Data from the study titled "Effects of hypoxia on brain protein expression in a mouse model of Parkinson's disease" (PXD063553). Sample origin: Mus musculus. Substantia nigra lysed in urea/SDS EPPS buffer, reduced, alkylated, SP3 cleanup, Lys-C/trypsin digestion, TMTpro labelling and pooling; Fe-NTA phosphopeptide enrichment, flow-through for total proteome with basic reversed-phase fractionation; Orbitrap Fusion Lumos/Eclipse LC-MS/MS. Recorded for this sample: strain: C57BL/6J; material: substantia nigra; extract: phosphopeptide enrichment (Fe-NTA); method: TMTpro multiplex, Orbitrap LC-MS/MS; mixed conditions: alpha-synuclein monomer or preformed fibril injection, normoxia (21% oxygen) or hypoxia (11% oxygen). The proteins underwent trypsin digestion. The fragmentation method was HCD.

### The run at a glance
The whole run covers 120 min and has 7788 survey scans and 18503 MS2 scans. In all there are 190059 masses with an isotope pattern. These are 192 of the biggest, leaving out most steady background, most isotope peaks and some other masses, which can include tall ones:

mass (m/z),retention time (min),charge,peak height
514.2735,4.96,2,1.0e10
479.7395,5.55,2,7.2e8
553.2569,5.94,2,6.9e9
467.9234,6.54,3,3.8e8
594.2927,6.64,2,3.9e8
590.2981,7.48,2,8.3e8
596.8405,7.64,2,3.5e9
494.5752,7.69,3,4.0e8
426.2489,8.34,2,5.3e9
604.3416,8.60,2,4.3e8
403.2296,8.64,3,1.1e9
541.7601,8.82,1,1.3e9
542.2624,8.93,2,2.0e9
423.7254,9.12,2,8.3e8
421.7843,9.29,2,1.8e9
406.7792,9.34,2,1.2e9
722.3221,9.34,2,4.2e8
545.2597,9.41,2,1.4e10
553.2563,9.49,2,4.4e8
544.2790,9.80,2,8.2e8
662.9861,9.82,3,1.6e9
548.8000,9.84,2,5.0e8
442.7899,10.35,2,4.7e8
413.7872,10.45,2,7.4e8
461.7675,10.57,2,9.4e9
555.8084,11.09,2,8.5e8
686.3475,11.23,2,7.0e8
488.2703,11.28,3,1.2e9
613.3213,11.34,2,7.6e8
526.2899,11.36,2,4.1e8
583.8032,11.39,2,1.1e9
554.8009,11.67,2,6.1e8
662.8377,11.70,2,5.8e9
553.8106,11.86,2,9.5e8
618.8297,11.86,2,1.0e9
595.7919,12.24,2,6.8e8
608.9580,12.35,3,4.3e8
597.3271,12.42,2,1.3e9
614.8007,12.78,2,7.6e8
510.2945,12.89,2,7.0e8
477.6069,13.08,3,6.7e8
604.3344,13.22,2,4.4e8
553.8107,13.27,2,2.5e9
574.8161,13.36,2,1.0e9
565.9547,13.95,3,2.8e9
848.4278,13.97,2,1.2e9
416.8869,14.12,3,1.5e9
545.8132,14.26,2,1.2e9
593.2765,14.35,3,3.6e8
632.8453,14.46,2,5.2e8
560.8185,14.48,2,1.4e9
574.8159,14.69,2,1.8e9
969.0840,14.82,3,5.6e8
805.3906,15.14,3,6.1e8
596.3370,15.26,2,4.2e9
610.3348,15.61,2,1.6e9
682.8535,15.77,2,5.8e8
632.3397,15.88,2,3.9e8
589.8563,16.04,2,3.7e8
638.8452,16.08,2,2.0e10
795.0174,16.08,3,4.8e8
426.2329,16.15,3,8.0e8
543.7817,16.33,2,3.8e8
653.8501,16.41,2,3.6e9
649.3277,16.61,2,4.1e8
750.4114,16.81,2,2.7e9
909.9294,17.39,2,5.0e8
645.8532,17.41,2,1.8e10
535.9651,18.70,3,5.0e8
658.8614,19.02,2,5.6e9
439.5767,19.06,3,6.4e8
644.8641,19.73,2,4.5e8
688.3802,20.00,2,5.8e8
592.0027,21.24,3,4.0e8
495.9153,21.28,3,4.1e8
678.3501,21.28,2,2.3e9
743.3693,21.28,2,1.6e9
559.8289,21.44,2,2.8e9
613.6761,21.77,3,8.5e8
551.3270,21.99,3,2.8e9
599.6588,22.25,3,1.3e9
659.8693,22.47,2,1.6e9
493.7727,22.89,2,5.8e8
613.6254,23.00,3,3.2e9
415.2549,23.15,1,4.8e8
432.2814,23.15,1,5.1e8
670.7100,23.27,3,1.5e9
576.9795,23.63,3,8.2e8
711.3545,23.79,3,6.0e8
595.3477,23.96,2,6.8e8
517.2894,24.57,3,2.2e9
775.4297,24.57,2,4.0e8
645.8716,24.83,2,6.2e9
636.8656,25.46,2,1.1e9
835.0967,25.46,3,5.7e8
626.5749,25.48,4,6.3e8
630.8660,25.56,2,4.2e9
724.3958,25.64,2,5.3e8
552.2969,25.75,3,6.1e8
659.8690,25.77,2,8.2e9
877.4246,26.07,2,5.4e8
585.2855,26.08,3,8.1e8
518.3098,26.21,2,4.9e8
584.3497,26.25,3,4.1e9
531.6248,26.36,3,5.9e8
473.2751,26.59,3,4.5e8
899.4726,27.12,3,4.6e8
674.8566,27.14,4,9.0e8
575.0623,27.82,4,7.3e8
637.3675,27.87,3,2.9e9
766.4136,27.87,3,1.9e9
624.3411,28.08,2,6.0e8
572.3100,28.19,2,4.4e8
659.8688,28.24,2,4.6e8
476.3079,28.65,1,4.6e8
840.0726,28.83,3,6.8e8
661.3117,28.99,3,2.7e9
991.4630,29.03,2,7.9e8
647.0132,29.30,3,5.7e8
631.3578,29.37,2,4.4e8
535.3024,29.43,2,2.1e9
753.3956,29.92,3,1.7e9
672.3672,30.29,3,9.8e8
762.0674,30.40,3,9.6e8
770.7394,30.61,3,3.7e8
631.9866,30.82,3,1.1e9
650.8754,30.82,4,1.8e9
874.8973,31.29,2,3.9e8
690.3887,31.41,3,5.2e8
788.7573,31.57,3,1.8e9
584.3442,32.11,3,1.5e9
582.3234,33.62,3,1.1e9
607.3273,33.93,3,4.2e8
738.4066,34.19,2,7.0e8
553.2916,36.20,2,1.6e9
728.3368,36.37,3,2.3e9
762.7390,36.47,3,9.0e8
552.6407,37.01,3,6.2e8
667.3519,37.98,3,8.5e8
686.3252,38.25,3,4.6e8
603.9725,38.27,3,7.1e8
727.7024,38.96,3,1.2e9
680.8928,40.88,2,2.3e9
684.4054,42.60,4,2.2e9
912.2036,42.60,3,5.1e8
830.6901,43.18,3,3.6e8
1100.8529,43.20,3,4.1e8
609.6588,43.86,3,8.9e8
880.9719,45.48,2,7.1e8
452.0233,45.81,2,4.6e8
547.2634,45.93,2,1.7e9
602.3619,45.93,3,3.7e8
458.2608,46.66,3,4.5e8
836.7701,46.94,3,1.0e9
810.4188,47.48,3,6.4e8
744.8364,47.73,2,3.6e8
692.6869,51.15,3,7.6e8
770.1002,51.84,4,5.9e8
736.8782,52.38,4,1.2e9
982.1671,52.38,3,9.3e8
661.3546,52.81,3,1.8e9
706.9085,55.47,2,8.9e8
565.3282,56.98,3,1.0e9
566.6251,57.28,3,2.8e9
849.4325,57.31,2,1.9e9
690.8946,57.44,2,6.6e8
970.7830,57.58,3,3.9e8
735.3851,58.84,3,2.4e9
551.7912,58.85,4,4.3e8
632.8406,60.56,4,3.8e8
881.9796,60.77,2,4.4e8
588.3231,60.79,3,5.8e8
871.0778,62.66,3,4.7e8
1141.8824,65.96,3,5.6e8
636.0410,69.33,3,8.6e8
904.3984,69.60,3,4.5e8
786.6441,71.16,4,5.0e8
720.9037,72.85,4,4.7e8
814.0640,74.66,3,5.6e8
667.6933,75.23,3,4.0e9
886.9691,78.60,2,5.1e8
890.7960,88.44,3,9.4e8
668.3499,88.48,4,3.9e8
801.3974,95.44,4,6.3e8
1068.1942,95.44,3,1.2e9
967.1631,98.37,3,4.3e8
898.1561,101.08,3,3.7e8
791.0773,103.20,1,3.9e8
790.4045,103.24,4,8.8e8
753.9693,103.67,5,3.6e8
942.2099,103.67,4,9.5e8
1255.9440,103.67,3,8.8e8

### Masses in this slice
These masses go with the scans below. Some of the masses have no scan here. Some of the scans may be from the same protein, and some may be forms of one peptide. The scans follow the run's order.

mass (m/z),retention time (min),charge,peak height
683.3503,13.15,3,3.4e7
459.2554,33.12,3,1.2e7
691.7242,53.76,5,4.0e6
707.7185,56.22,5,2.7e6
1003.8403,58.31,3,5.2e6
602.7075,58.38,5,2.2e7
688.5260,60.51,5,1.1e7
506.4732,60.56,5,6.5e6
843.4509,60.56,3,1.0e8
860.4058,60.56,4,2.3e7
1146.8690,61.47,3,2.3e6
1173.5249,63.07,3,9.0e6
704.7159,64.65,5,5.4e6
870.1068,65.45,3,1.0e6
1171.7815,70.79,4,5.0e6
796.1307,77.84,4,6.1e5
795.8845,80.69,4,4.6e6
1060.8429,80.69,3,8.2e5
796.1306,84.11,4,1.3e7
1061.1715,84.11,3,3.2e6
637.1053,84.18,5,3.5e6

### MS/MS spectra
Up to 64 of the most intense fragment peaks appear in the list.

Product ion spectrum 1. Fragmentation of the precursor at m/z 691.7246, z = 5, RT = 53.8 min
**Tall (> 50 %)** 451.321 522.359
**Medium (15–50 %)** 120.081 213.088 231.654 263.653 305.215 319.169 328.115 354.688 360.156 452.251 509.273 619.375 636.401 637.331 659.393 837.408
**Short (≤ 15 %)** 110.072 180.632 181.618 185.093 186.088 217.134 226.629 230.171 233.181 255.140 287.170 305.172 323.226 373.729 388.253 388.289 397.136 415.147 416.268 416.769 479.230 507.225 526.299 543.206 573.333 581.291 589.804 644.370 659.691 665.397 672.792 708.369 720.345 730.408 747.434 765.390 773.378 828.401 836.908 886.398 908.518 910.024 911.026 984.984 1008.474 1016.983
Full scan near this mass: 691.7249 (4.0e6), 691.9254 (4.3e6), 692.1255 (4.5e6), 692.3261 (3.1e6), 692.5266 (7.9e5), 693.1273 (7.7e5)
Interpreted peaks: {"y1": 451.321, "y2": 522.359, "y3": 636.401, "y8(2+)": 589.804, "b1": 452.251, "b2": 509.273, "b3": 637.331, "b4": 708.369, "b5": 765.390, "y3-NH3": 619.375, "y4-NH3": 747.434, "y8-NH3(2+)": 581.291, "b3-CH4SO": 573.333, "b4-CH4SO": 644.370, "b14-H3PO4(2+)": 836.908, "internal PD-CO": 185.093, "internal GQ": 186.088, "internal PD": 213.088, "internal PDD": 328.115, "internal PFD": 360.156, "internal PDDS": 415.147, "internal PFDF": 507.225, "internal PDDSQ": 543.206, "immonium H": 110.072, "immonium F": 120.081, "intact tag": 305.215}
Likeliest peptide: [+304.2071]-M[+15.9949]GQAGS[+79.9663]TISNSHAQPFDFPDDSQNAK[+304.2071], 60%; alternatively [+304.2071]-M[+15.9949]GQAGST[+79.9663]ISNSHAQPFDFPDDSQNAK[+304.2071], 10%; alternatively [+304.2071]-M[+15.9949]GQAGSTIS[+79.9663]NSHAQPFDFPDDSQNAK[+304.2071], 10%; alternatively [+304.2071]-M[+15.9949]GQAGSTISNS[+79.9663]HAQPFDFPDDSQNAK[+304.2071], 10%
From: Gap junction alpha-1 protein (Gja1, P23242)

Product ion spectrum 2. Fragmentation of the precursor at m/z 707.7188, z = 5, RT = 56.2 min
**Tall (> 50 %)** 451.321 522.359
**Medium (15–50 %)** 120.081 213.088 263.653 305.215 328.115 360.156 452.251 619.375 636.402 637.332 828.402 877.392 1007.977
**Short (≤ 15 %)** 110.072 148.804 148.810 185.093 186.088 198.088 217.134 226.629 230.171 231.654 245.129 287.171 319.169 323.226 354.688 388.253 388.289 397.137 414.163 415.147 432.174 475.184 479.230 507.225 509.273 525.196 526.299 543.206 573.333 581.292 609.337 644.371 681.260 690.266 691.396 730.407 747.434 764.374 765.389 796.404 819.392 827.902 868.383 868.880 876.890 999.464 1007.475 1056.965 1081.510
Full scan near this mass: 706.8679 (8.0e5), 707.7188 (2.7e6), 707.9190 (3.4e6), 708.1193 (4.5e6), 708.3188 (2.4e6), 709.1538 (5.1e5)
Interpreted peaks: {"y1": 451.321, "y2": 522.359, "y3": 636.402, "b1": 452.251, "b2": 509.273, "b3": 637.332, "b5": 765.389, "y3-NH3": 619.375, "y4-NH3": 747.434, "y8-NH3(2+)": 581.292, "b3-CH4SO": 573.333, "b4-CH4SO": 644.371, "b14-H3PO4(2+)": 876.890, "a3": 609.337, "internal PD-CO": 185.093, "internal GQ": 186.088, "internal PD": 213.088, "internal PF-CO": 217.134, "internal PF": 245.129, "internal PDD": 328.115, "internal PFD": 360.156, "internal PDDS": 415.147, "internal DFPD": 475.184, "internal PFDF": 507.225, "internal PDDSQ": 543.206, "immonium H": 110.072, "immonium F": 120.081, "intact tag": 305.215, "b14-H3PO4(2+) M+1": 877.392}
Likeliest peptide: [+304.2071]-M[+15.9949]GQAGS[+79.9663]TIS[+79.9663]NSHAQPFDFPDDSQNAK[+304.2071], 25%; alternatively [+304.2071]-M[+15.9949]GQAGS[+79.9663]TISNS[+79.9663]HAQPFDFPDDSQNAK[+304.2071], 25%; alternatively [+304.2071]-M[+15.9949]GQAGS[+79.9663]T[+79.9663]ISNSHAQPFDFPDDSQNAK[+304.2071], 15%; alternatively [+304.2071]-M[+15.9949]GQAGSTIS[+79.9663]NS[+79.9663]HAQPFDFPDDSQNAK[+304.2071], 5%; alternatively none of these, 30%
From: Gap junction alpha-1 protein (Gja1, P23242), if the peptide is right

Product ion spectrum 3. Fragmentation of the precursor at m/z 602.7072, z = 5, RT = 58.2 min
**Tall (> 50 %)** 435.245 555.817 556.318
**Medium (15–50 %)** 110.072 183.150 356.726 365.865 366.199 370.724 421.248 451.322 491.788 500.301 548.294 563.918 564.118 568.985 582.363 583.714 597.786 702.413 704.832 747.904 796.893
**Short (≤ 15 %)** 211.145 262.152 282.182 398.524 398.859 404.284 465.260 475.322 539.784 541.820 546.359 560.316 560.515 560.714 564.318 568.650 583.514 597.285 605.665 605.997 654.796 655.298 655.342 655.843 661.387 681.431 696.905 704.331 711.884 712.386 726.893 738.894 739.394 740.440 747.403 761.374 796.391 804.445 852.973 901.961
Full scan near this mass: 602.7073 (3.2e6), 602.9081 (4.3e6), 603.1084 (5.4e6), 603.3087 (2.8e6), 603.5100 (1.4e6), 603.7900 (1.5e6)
Interpreted peaks: {"y2": 262.152, "y14(3+)": 563.918, "b1": 404.284, "b2": 475.322, "b3": 546.359, "b5": 740.440, "b5(2+)": 370.724, "b6(2+)": 435.245, "b7(2+)": 491.788, "b8(2+)": 555.817, "y10-H3PO4(2+)": 597.285, "y11-H3PO4(2+)": 654.796, "y12-H3PO4(2+)": 704.331, "y14-H3PO4(2+)": 796.391, "internal PLA": 282.182, "immonium H": 110.072, "b8(2+) M+1": 556.318, "y10-H3PO4(2+) M+1": 597.786, "y11-H3PO4(2+) M+1": 655.298, "y12-H3PO4(2+) M+1": 704.832}
Likeliest peptide: [+304.2071]-VAAGHELQPLAIVDQRPSS[+79.9663]RAS[+79.9663]SR, 35%; alternatively [+304.2071]-VAAGHELQPLAIVDQRPS[+79.9663]SRAS[+79.9663]SR, 30%; alternatively [+304.2071]-VAAGHELQPLAIVDQRPS[+79.9663]S[+79.9663]RASSR, 20%; alternatively [+304.2071]-VAAGHELQPLAIVDQRPSSRAS[+79.9663]S[+79.9663]R, 5%
From: Gap junction alpha-1 protein (Gja1, P23242)

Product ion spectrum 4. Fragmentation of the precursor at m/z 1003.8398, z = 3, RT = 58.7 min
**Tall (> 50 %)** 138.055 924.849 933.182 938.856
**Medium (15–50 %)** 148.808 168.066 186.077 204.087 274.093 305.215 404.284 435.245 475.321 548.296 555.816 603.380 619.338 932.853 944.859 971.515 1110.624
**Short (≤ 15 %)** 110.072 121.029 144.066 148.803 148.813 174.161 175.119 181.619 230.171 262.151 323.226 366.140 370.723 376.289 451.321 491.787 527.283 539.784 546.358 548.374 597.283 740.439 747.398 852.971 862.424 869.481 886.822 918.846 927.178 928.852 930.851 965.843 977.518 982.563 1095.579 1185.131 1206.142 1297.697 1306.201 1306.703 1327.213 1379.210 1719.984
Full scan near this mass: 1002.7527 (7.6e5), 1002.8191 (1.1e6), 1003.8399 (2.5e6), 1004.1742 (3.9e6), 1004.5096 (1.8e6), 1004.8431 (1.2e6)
Interpreted peaks: {"y1": 175.119, "y2": 262.151, "b1": 404.284, "b2": 475.321, "b3": 546.358, "b4": 603.380, "b5": 740.439, "b5(2+)": 370.723, "b6": 869.481, "b6(2+)": 435.245, "b7": 982.563, "b7(2+)": 491.787, "b8": 1110.624, "b8(2+)": 555.816, "y10-H3PO4(2+)": 597.283, "a1": 376.289, "immonium H": 110.072, "intact tag": 305.215}
Likeliest peptide: [+304.2071]-VAAGHELQPLAIVDQRPSS[+79.9663]RAS[+79.9663]SR, 30%; alternatively [+304.2071]-VAAGHELQPLAIVDQRPS[+79.9663]SRAS[+79.9663]SR, 25%; alternatively [+304.2071]-VAAGHELQPLAIVDQRPS[+79.9663]S[+79.9663]RASSR, 20%; alternatively none of these, 25%
From: Gap junction alpha-1 protein (Gja1, P23242), if the peptide is right

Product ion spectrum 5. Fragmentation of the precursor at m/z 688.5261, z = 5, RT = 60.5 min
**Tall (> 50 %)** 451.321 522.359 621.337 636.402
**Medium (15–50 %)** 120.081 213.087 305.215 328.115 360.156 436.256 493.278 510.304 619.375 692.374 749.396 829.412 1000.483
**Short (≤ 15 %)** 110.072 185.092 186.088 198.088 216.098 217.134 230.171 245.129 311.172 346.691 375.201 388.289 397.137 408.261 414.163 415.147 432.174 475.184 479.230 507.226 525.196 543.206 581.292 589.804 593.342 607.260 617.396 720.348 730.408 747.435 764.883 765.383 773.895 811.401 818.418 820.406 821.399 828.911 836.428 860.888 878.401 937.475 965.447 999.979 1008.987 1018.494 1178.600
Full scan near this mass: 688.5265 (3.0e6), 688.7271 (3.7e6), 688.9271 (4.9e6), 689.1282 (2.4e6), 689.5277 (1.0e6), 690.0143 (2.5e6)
Interpreted peaks: {"y1": 451.321, "y2": 522.359, "y3": 636.402, "y8": 1178.600, "y8(2+)": 589.804, "b1": 436.256, "b2": 493.278, "b3": 621.337, "b4": 692.374, "b5": 749.396, "b6": 836.428, "b7": 937.475, "y3-NH3": 619.375, "y4-NH3": 747.435, "y8-NH3(2+)": 581.292, "b6-H2O": 818.418, "b13-H3PO4(2+)": 764.883, "b14-H3PO4(2+)": 828.911, "a1": 408.261, "a3": 593.342, "internal PD-CO": 185.092, "internal GQ": 186.088, "internal SQ-H2O": 198.088, "internal PD": 213.087, "internal SQ": 216.098, "internal PF-CO": 217.134, "internal PF": 245.129, "internal PDD": 328.115, "internal PFD": 360.156, "internal PDDS": 415.147, "internal DFPD": 475.184, "internal PFDF": 507.226, "internal PDDSQ": 543.206, "immonium H": 110.072, "immonium F": 120.081, "intact tag": 305.215, "b13-H3PO4(2+) M+1": 765.383, "b14-H3PO4(2+) M+1": 829.412}
Likeliest peptide: [+304.2071]-MGQAGSTIS[+79.9663]NSHAQPFDFPDDSQNAK[+304.2071], 55%; alternatively [+304.2071]-MGQAGSTISNS[+79.9663]HAQPFDFPDDSQNAK[+304.2071], 40%
From: Gap junction alpha-1 protein (Gja1, P23242)

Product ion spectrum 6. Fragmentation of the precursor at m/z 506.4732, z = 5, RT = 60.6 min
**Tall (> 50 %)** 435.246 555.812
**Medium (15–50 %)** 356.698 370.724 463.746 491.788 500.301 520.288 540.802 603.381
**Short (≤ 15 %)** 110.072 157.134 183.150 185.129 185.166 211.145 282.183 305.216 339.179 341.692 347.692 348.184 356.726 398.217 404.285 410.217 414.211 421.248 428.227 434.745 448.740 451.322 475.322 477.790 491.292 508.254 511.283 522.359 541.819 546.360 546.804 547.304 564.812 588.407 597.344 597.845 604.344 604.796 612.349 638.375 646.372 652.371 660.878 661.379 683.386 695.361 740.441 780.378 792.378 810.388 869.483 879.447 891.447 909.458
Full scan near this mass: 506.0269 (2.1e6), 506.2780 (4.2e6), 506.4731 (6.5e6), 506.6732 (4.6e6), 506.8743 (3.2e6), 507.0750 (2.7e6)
Interpreted peaks: {"y10(2+)": 604.796, "b1": 404.285, "b2": 475.322, "b3": 546.360, "b4": 603.381, "b5": 740.441, "b5(2+)": 370.724, "b6": 869.483, "b6(2+)": 435.246, "b7(2+)": 491.788, "b8(2+)": 555.812, "b9(2+)": 604.344, "y4-H3PO4": 428.227, "y6-H3PO4(2+)": 356.698, "y7-H3PO4(2+)": 414.211, "y8-H3PO4(2+)": 463.746, "y9-H3PO4(2+)": 520.288, "y11-H3PO4(2+)": 612.349, "b8-NH3(2+)": 547.304, "b10-NH3(2+)": 652.371, "internal LA-CO": 157.134, "internal PL-CO": 183.150, "internal LA": 185.129, "internal PL": 211.145, "internal PLA": 282.183, "internal HELQ": 508.254, "immonium H": 110.072, "intact tag": 305.216}
Likeliest peptide: [+304.2071]-VAAGHELQPLAIVDQRPS[+79.9663]SR, 60%; alternatively [+304.2071]-VAAGHELQPLAIVDQRPSS[+79.9663]R, 40%
From: Gap junction alpha-1 protein (Gja1, P23242)

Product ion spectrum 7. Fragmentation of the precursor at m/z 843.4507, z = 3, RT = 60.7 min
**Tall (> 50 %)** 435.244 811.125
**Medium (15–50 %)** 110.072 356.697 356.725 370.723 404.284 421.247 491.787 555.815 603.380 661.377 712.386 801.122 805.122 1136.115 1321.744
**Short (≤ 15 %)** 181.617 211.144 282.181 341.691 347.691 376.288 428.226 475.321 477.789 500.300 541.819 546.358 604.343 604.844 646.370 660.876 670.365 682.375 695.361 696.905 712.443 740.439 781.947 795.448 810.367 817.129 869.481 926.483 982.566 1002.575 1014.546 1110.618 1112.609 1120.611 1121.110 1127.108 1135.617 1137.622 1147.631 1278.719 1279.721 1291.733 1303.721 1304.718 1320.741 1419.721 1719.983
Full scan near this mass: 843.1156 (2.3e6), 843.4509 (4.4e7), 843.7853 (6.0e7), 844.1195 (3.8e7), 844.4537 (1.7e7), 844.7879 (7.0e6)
Interpreted peaks: {"y6": 810.367, "b1": 404.284, "b2": 475.321, "b3": 546.358, "b4": 603.380, "b5": 740.439, "b5(2+)": 370.723, "b6": 869.481, "b6(2+)": 435.244, "b7": 982.566, "b7(2+)": 491.787, "b8": 1110.618, "b8(2+)": 555.815, "b9(2+)": 604.343, "y4-H3PO4": 428.226, "y6-H3PO4": 712.386, "y6-H3PO4(2+)": 356.697, "y8-H3PO4": 926.483, "a1": 376.288, "a5": 712.443, "internal PL": 211.144, "internal PLA": 282.181, "immonium H": 110.072, "b9(2+) M+1": 604.844}
Likeliest peptide: [+304.2071]-VAAGHELQPLAIVDQRPS[+79.9663]SR, 60%; alternatively [+304.2071]-VAAGHELQPLAIVDQRPSS[+79.9663]R, 35%
From: Gap junction alpha-1 protein (Gja1, P23242)

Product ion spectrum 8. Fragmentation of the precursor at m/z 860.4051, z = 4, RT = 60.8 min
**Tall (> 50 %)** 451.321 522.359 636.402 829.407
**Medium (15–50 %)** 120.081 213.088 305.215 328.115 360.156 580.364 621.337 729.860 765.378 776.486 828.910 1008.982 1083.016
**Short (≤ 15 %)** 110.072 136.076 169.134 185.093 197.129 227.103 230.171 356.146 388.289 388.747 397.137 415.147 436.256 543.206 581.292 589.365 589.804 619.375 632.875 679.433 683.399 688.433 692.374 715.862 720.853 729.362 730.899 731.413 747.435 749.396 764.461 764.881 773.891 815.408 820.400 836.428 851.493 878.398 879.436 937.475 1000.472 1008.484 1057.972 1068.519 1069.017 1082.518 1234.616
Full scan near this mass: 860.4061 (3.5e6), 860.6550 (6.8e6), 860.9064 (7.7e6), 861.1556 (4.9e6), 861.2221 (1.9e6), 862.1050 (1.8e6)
Interpreted peaks: {"y1": 451.321, "y2": 522.359, "y3": 636.402, "y4": 764.461, "y5": 851.493, "y8(2+)": 589.804, "y10(2+)": 720.853, "b1": 436.256, "b3": 621.337, "b4": 692.374, "b5": 749.396, "b6": 836.428, "b7": 937.475, "y3-NH3": 619.375, "y4-NH3": 747.435, "y8-NH3(2+)": 581.292, "b10-NH3": 1234.616, "b12-H3PO4(2+)": 729.362, "b13-H3PO4(2+)": 764.881, "b14-H3PO4(2+)": 828.910, "b17-H3PO4(2+)": 1008.484, "internal PD-CO": 185.093, "internal PD": 213.088, "internal PDD": 328.115, "internal PFD": 360.156, "internal PDDS": 415.147, "internal PDDSQ": 543.206, "immonium H": 110.072, "immonium F": 120.081, "intact tag": 305.215}
Likeliest peptide: [+304.2071]-MGQAGSTISNS[+79.9663]HAQPFDFPDDSQNAK[+304.2071], 55%; alternatively [+304.2071]-MGQAGSTIS[+79.9663]NSHAQPFDFPDDSQNAK[+304.2071], 45%
From: Gap junction alpha-1 protein (Gja1, P23242)

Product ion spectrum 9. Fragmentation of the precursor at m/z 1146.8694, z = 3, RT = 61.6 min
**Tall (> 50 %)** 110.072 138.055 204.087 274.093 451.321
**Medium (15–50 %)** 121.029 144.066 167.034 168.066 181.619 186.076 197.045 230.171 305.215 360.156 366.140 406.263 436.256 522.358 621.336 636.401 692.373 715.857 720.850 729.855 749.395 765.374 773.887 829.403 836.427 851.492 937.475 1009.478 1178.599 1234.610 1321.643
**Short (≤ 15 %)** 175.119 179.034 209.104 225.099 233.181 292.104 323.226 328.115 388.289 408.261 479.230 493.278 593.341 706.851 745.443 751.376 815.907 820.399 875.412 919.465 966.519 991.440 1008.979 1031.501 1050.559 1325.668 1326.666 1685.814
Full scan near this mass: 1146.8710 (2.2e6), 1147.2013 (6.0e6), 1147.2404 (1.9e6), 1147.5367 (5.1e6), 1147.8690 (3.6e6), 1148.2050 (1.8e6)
Interpreted peaks: {"y1": 451.321, "y2": 522.358, "y3": 636.401, "y5": 851.492, "y6": 966.519, "y8": 1178.599, "y9": 1325.668, "y10(2+)": 720.850, "b1": 436.256, "b2": 493.278, "b3": 621.336, "b4": 692.373, "b5": 749.395, "b6": 836.427, "b7": 937.475, "b8": 1050.559, "b7-H2O": 919.465, "b10-NH3": 1234.610, "b16-NH3(2+)": 991.440, "a1": 408.261, "a3": 593.341, "internal PDD": 328.115, "internal PFD": 360.156, "immonium H": 110.072, "intact tag": 305.215, "y9 M+1": 1326.666}
Likeliest peptide: [+304.2071]-MGQAGSTISNS[+79.9663]HAQPFDFPDDSQNAK[+304.2071], 55%; alternatively [+304.2071]-MGQAGSTIS[+79.9663]NSHAQPFDFPDDSQNAK[+304.2071], 45%
From: Gap junction alpha-1 protein (Gja1, P23242)

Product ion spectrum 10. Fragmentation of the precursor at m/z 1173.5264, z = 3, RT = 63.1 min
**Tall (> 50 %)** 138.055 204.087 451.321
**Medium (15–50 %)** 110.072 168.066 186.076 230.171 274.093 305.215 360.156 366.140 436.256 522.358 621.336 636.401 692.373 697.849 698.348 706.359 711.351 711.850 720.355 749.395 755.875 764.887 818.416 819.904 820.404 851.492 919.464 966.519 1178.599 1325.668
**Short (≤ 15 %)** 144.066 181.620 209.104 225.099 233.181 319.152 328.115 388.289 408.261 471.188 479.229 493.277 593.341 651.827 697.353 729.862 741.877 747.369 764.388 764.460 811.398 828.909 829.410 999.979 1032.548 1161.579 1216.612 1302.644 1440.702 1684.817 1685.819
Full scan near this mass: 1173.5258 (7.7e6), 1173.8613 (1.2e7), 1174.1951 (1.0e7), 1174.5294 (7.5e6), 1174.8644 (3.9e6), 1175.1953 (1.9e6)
Interpreted peaks: {"y1": 451.321, "y2": 522.358, "y3": 636.401, "y4": 764.460, "y5": 851.492, "y6": 966.519, "y8": 1178.599, "y9": 1325.668, "y10": 1440.702, "y12": 1684.817, "b1": 436.256, "b2": 493.277, "b3": 621.336, "b4": 692.373, "b5": 749.395, "y8-NH3": 1161.579, "y10-H2O(2+)": 711.850, "b6-H3PO4": 818.416, "b7-H3PO4": 919.464, "b8-H3PO4": 1032.548, "a1": 408.261, "a3": 593.341, "internal HA": 209.104, "internal PDD": 328.115, "internal PFD": 360.156, "immonium H": 110.072, "intact tag": 305.215, "y12 M+1": 1685.819}
Likeliest peptide: [+304.2071]-MGQAGS[+79.9663]TISNS[+79.9663]HAQPFDFPDDSQNAK[+304.2071], 50%; alternatively [+304.2071]-MGQAGS[+79.9663]TIS[+79.9663]NSHAQPFDFPDDSQNAK[+304.2071], 25%; alternatively [+304.2071]-MGQAGST[+79.9663]ISNS[+79.9663]HAQPFDFPDDSQNAK[+304.2071], 15%; alternatively [+304.2071]-MGQAGST[+79.9663]IS[+79.9663]NSHAQPFDFPDDSQNAK[+304.2071], 5%
From: Gap junction alpha-1 protein (Gja1, P23242)

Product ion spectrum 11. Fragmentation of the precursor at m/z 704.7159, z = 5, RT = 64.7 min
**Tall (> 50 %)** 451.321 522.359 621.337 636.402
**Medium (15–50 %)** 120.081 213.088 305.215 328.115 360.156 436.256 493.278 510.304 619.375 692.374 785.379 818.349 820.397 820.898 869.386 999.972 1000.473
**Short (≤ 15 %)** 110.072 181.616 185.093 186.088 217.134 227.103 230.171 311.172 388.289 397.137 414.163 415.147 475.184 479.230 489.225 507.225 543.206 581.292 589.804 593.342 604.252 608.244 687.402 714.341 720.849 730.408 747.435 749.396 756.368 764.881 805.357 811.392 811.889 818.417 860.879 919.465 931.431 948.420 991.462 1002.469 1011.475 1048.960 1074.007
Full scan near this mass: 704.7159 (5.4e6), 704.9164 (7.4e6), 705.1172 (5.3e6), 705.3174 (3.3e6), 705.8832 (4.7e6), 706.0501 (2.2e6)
Interpreted peaks: {"y1": 451.321, "y2": 522.359, "y3": 636.402, "y8(2+)": 589.804, "y10(2+)": 720.849, "b1": 436.256, "b2": 493.278, "b3": 621.337, "b4": 692.374, "b5": 749.396, "y3-NH3": 619.375, "y4-NH3": 747.435, "y8-NH3(2+)": 581.292, "y11-H2O(2+)": 785.379, "y15-NH3(2+)": 1002.469, "b6-H3PO4": 818.417, "b13-H3PO4(2+)": 805.357, "b14-H3PO4(2+)": 869.386, "b17-H3PO4(2+)": 1048.960, "a3": 593.342, "internal PD-CO": 185.093, "internal GQ": 186.088, "internal PD": 213.088, "internal PDD": 328.115, "internal PFD": 360.156, "internal PDDS": 415.147, "internal DFPD": 475.184, "internal PFDF": 507.225, "internal PDDSQ": 543.206, "immonium H": 110.072, "immonium F": 120.081, "intact tag": 305.215}
Likeliest peptide: [+304.2071]-MGQAGS[+79.9663]T[+79.9663]ISN[+0.9840]SHAQPFDFPDDSQNAK[+304.2071], 80%; alternatively [+304.2071]-MGQAGS[+79.9663]T[+79.9663]ISNSHAQ[+0.9840]PFDFPDDSQNAK[+304.2071], 5%
From: Gap junction alpha-1 protein (Gja1, P23242)

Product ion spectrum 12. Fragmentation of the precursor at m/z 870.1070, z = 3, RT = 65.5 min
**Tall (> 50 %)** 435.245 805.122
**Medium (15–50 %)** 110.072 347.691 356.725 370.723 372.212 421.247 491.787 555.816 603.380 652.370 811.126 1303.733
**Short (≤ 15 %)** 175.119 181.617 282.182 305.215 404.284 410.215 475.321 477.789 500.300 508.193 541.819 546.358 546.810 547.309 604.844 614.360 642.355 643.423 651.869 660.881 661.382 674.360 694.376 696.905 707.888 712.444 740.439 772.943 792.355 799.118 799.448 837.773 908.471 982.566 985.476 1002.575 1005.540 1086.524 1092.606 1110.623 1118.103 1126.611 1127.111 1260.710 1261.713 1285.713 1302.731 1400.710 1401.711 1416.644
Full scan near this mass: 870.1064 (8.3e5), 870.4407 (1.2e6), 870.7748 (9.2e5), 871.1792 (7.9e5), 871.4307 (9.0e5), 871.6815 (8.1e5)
Interpreted peaks: {"y1": 175.119, "b1": 404.284, "b2": 475.321, "b3": 546.358, "b4": 603.380, "b5": 740.439, "b5(2+)": 370.723, "b6(2+)": 435.245, "b7": 982.566, "b7(2+)": 491.787, "b8": 1110.623, "b8(2+)": 555.816, "b10(2+)": 660.881, "y4-H3PO4": 508.193, "y6-H3PO4": 792.355, "y12-H3PO4": 1400.710, "b8-H2O": 1092.606, "b8-H2O(2+)": 546.810, "b10-NH3": 1303.733, "b10-NH3(2+)": 652.370, "a5": 712.444, "internal PLA": 282.182, "immonium H": 110.072, "intact tag": 305.215, "b8-H2O(2+) M+1": 547.309, "b10(2+) M+1": 661.382, "y12-H3PO4 M+1": 1401.711}
Likeliest peptide: [+304.2071]-VAAGHELQPLAIVDQRPS[+79.9663]S[+79.9663]R, 99%
From: Gap junction alpha-1 protein (Gja1, P23242)

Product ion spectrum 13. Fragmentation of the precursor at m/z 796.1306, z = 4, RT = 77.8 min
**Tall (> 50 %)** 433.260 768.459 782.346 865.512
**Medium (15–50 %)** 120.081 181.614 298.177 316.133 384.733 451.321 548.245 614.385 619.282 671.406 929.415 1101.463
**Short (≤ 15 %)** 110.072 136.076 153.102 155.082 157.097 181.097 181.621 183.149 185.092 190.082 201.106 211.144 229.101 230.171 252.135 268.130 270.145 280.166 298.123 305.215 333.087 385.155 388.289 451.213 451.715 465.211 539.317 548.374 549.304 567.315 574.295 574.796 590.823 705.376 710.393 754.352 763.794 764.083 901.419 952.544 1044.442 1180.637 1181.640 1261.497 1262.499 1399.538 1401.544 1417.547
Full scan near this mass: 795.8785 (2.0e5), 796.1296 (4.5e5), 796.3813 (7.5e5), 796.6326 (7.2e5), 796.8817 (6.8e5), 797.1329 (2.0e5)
Interpreted peaks: {"y1": 451.321, "y2": 614.385, "y3": 671.406, "y4": 768.459, "y4(2+)": 384.733, "y5": 865.512, "y5(2+)": 433.260, "y6": 952.544, "y8": 1180.637, "y8(2+)": 590.823, "b1": 548.245, "b2": 619.282, "b3": 782.346, "b4": 929.415, "b5": 1044.442, "b6": 1101.463, "b7": 1261.497, "b9-H2O": 1417.547, "a3": 754.352, "a4": 901.419, "internal PG": 155.082, "internal SP-CO": 157.097, "internal PL-CO": 183.149, "internal SP": 185.092, "internal PM-CO": 201.106, "internal PL": 211.144, "internal PM": 229.101, "internal PPG": 252.135, "internal PTA": 270.145, "internal PLS-H2O": 280.166, "internal SPM-H2O": 298.123, "internal PLS": 298.177, "internal SPM": 316.133, "internal N[+0.9840]GC[+57.0215]": 333.087, "internal PTAPLS": 567.315, "immonium F": 120.081, "immonium Y": 136.076, "intact tag": 305.215, "y8 M+1": 1181.640, "b7 M+1": 1262.499}
Likeliest peptide: [+304.2071]-Y[+79.9663]AYFN[+0.9840]GC[+57.0215]SSPTAPLSPMSPPGYK[+304.2071], 90%
From: Gap junction alpha-1 protein (Gja1, P23242)

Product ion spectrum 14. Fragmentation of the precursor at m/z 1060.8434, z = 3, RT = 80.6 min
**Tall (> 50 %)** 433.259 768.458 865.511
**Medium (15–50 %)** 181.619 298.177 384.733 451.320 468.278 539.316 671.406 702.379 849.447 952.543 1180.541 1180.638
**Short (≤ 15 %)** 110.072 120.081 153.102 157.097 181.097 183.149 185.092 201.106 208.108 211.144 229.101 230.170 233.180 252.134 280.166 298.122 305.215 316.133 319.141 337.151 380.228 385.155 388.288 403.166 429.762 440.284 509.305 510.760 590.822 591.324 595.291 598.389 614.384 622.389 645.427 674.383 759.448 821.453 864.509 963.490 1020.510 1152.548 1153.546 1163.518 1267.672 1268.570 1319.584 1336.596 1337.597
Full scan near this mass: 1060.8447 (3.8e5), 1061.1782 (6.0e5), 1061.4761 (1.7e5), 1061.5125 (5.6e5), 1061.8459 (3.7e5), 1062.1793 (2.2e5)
Against scan 13, this peptide measures about 0.98 Da lighter. Recurring here: scan 13's y3, y4, y4(2+), y5, y5(2+), y6, y8 and y8(2+).
Interpreted peaks: {"y1": 451.320, "y2": 614.384, "y3": 671.406, "y4": 768.458, "y4(2+)": 384.733, "y5": 865.511, "y5(2+)": 433.259, "y6": 952.543, "y8": 1180.638, "y8(2+)": 590.822, "y9": 1267.672, "b1": 468.278, "b2": 539.316, "b3": 702.379, "b4": 849.447, "b5": 963.490, "b6": 1020.510, "b7": 1180.541, "b7-NH3": 1163.518, "b9-H3PO4": 1336.596, "a1": 440.284, "a3": 674.383, "a4": 821.453, "a7": 1152.548, "internal SP-CO": 157.097, "internal PL-CO": 183.149, "internal SP": 185.092, "internal PM-CO": 201.106, "internal PL": 211.144, "internal PM": 229.101, "internal PPG": 252.134, "internal PLS-H2O": 280.166, "internal SPM-H2O": 298.122, "internal PLS": 298.177, "internal SPM": 316.133, "internal FNG": 319.141, "internal SPMS": 403.166, "immonium F": 120.081, "intact tag": 305.215, "y8(2+) M+1": 591.324, "a7 M+1": 1153.546, "b9-H3PO4 M+1": 1337.597}
Likeliest peptide: [+304.2071]-YAYFNGC[+57.0215]SS[+79.9663]PTAPLSPMSPPGYK[+304.2071], 75%; alternatively [+304.2071]-YAYFNGC[+57.0215]S[+79.9663]SPTAPLSPMSPPGYK[+304.2071], 10%; alternatively [+304.2071]-YAYFNGC[+57.0215]SSPT[+79.9663]APLSPMSPPGYK[+304.2071], 5%; alternatively [+304.2071]-YAYFNGC[+57.0215]SSPTAPLS[+79.9663]PMSPPGYK[+304.2071], 5%
From: Gap junction alpha-1 protein (Gja1, P23242)

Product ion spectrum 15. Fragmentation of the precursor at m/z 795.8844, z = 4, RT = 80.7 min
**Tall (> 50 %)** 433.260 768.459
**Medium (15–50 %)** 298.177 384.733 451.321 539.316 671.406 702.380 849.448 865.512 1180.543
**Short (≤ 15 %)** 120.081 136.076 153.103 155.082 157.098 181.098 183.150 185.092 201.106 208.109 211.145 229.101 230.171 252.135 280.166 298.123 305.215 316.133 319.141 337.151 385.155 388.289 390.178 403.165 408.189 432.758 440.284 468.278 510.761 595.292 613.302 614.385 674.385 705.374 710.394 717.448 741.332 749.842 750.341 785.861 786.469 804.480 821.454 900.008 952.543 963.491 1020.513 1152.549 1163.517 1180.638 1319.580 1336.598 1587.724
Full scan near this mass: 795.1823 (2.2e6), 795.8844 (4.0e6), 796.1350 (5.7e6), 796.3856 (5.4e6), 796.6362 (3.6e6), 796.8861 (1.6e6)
Against scan 13, the neutral mass is about 0.98 Da lighter. The peaks in common include scan 13's y2, y3, y4, y4(2+), y5, y5(2+), y6 and y8.
Interpreted peaks: {"y1": 451.321, "y2": 614.385, "y3": 671.406, "y4": 768.459, "y4(2+)": 384.733, "y5": 865.512, "y5(2+)": 433.260, "y6": 952.543, "y8": 1180.638, "b1": 468.278, "b2": 539.316, "b3": 702.380, "b4": 849.448, "b5": 963.491, "b6": 1020.513, "b7": 1180.543, "b7-NH3": 1163.517, "b9-H3PO4": 1336.598, "a1": 440.284, "a3": 674.385, "a4": 821.454, "a7": 1152.549, "internal PG": 155.082, "internal SP-CO": 157.098, "internal PL-CO": 183.150, "internal SP": 185.092, "internal PM-CO": 201.106, "internal PL": 211.145, "internal PM": 229.101, "internal PPG": 252.135, "internal PLS-H2O": 280.166, "internal SPM-H2O": 298.123, "internal PLS": 298.177, "internal SPM": 316.133, "internal FNG": 319.141, "internal SPMS": 403.165, "internal PLSPMS": 613.302, "immonium F": 120.081, "immonium Y": 136.076, "intact tag": 305.215}
Likeliest peptide: [+304.2071]-YAYFNGC[+57.0215]SS[+79.9663]PTAPLSPMSPPGYK[+304.2071], 55%; alternatively [+304.2071]-YAYFNGC[+57.0215]SSPTAPLS[+79.9663]PMSPPGYK[+304.2071], 30%; alternatively [+304.2071]-YAYFNGC[+57.0215]S[+79.9663]SPTAPLSPMSPPGYK[+304.2071], 10%
From: Gap junction alpha-1 protein (Gja1, P23242)

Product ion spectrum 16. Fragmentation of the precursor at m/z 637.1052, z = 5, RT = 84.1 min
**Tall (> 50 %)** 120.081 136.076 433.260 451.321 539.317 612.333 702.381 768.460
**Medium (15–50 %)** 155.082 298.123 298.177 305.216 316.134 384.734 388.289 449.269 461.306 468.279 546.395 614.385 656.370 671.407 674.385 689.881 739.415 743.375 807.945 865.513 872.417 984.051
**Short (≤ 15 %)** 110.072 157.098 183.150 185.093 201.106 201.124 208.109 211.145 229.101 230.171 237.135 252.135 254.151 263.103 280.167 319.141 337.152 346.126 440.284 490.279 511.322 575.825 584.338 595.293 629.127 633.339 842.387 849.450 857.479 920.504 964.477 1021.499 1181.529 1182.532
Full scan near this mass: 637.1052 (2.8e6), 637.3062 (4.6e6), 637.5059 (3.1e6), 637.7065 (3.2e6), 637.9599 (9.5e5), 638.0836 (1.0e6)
The same neutral mass as scan 13, in a different charge state, but 6 min later. A modification may sit on another residue here, which would move the fragments between the two sites. Recurring here: scan 13's y1, y2, y3, y4, y4(2+), y5 and y5(2+).
Interpreted peaks: {"y1": 451.321, "y2": 614.385, "y3": 671.407, "y4": 768.460, "y4(2+)": 384.734, "y5": 865.513, "y5(2+)": 433.260, "y11(2+)": 739.415, "b1": 468.279, "b2": 539.317, "b3": 702.381, "b4": 849.450, "b5": 964.477, "b6": 1021.499, "b7": 1181.529, "a1": 440.284, "a2": 511.322, "a3": 674.385, "internal PG": 155.082, "internal SP-CO": 157.098, "internal PL-CO": 183.150, "internal SP": 185.093, "internal PM-CO": 201.106, "internal LS": 201.124, "internal PL": 211.145, "internal PM": 229.101, "internal PPG": 252.135, "internal FN[+0.9840]": 263.103, "internal PLS-H2O": 280.167, "internal SPM-H2O": 298.123, "internal PLS": 298.177, "internal SPM": 316.134, "immonium F": 120.081, "immonium Y": 136.076, "intact tag": 305.216, "b7 M+1": 1182.532}
Likeliest peptide: [+304.2071]-YAYFN[+0.9840]GC[+57.0215]S[+79.9663]SPTAPLSPMSPPGYK[+304.2071], 90%
From: Gap junction alpha-1 protein (Gja1, P23242)

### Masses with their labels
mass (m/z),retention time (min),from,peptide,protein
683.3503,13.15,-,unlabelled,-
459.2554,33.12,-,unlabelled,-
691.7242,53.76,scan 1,[+304.2071]-M[+15.9949]GQAGS[+79.9663]TISNSHAQPFDFPDDSQNAK[+304.2071] (site uncertain),Gja1
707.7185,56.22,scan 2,[+304.2071]-M[+15.9949]GQAGS[+79.9663]TIS[+79.9663]NSHAQPFDFPDDSQNAK[+304.2071] (only a guess),"Gja1, if the peptide is right"
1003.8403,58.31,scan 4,[+304.2071]-VAAGHELQPLAIVDQRPSS[+79.9663]RAS[+79.9663]SR (only a guess),"Gja1, if the peptide is right"
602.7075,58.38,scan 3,[+304.2071]-VAAGHELQPLAIVDQRPSS[+79.9663]RAS[+79.9663]SR (site uncertain),Gja1
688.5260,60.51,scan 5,[+304.2071]-MGQAGSTIS[+79.9663]NSHAQPFDFPDDSQNAK[+304.2071] (site uncertain),Gja1
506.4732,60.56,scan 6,[+304.2071]-VAAGHELQPLAIVDQRPS[+79.9663]SR (site uncertain),Gja1
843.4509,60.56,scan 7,[+304.2071]-VAAGHELQPLAIVDQRPS[+79.9663]SR (site uncertain),Gja1
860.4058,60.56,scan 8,[+304.2071]-MGQAGSTISNS[+79.9663]HAQPFDFPDDSQNAK[+304.2071] (site uncertain),Gja1
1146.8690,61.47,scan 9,[+304.2071]-MGQAGSTISNS[+79.9663]HAQPFDFPDDSQNAK[+304.2071] (site uncertain),Gja1
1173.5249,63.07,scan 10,[+304.2071]-MGQAGS[+79.9663]TISNS[+79.9663]HAQPFDFPDDSQNAK[+304.2071] (site uncertain),Gja1
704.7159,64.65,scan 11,[+304.2071]-MGQAGS[+79.9663]T[+79.9663]ISN[+0.9840]SHAQPFDFPDDSQNAK[+304.2071] (uncertain),Gja1
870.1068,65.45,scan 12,[+304.2071]-VAAGHELQPLAIVDQRPS[+79.9663]S[+79.9663]R,Gja1
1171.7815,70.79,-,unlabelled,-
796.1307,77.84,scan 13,[+304.2071]-Y[+79.9663]AYFN[+0.9840]GC[+57.0215]SSPTAPLSPMSPPGYK[+304.2071],Gja1
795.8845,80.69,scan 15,[+304.2071]-YAYFNGC[+57.0215]SS[+79.9663]PTAPLSPMSPPGYK[+304.2071] (site uncertain),Gja1
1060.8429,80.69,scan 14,[+304.2071]-YAYFNGC[+57.0215]SS[+79.9663]PTAPLSPMSPPGYK[+304.2071] (site uncertain),Gja1
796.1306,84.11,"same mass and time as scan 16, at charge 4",[+304.2071]-YAYFN[+0.9840]GC[+57.0215]S[+79.9663]SPTAPLSPMSPPGYK[+304.2071],Gja1
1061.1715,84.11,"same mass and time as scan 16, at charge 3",[+304.2071]-YAYFN[+0.9840]GC[+57.0215]S[+79.9663]SPTAPLSPMSPPGYK[+304.2071],Gja1
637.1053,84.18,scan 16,[+304.2071]-YAYFN[+0.9840]GC[+57.0215]S[+79.9663]SPTAPLSPMSPPGYK[+304.2071],Gja1

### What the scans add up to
- Scans 1, 3, 5, 6, 7, 8, 9, 10, 11, 12, 13, 14, 15 and 16: 4 peptides of Gap junction alpha-1 protein (Gja1, P23242). These scans cover residues 265-287, 320-345 and 347-370 of its 382 residues. Scans 2 and 4 may belong here too.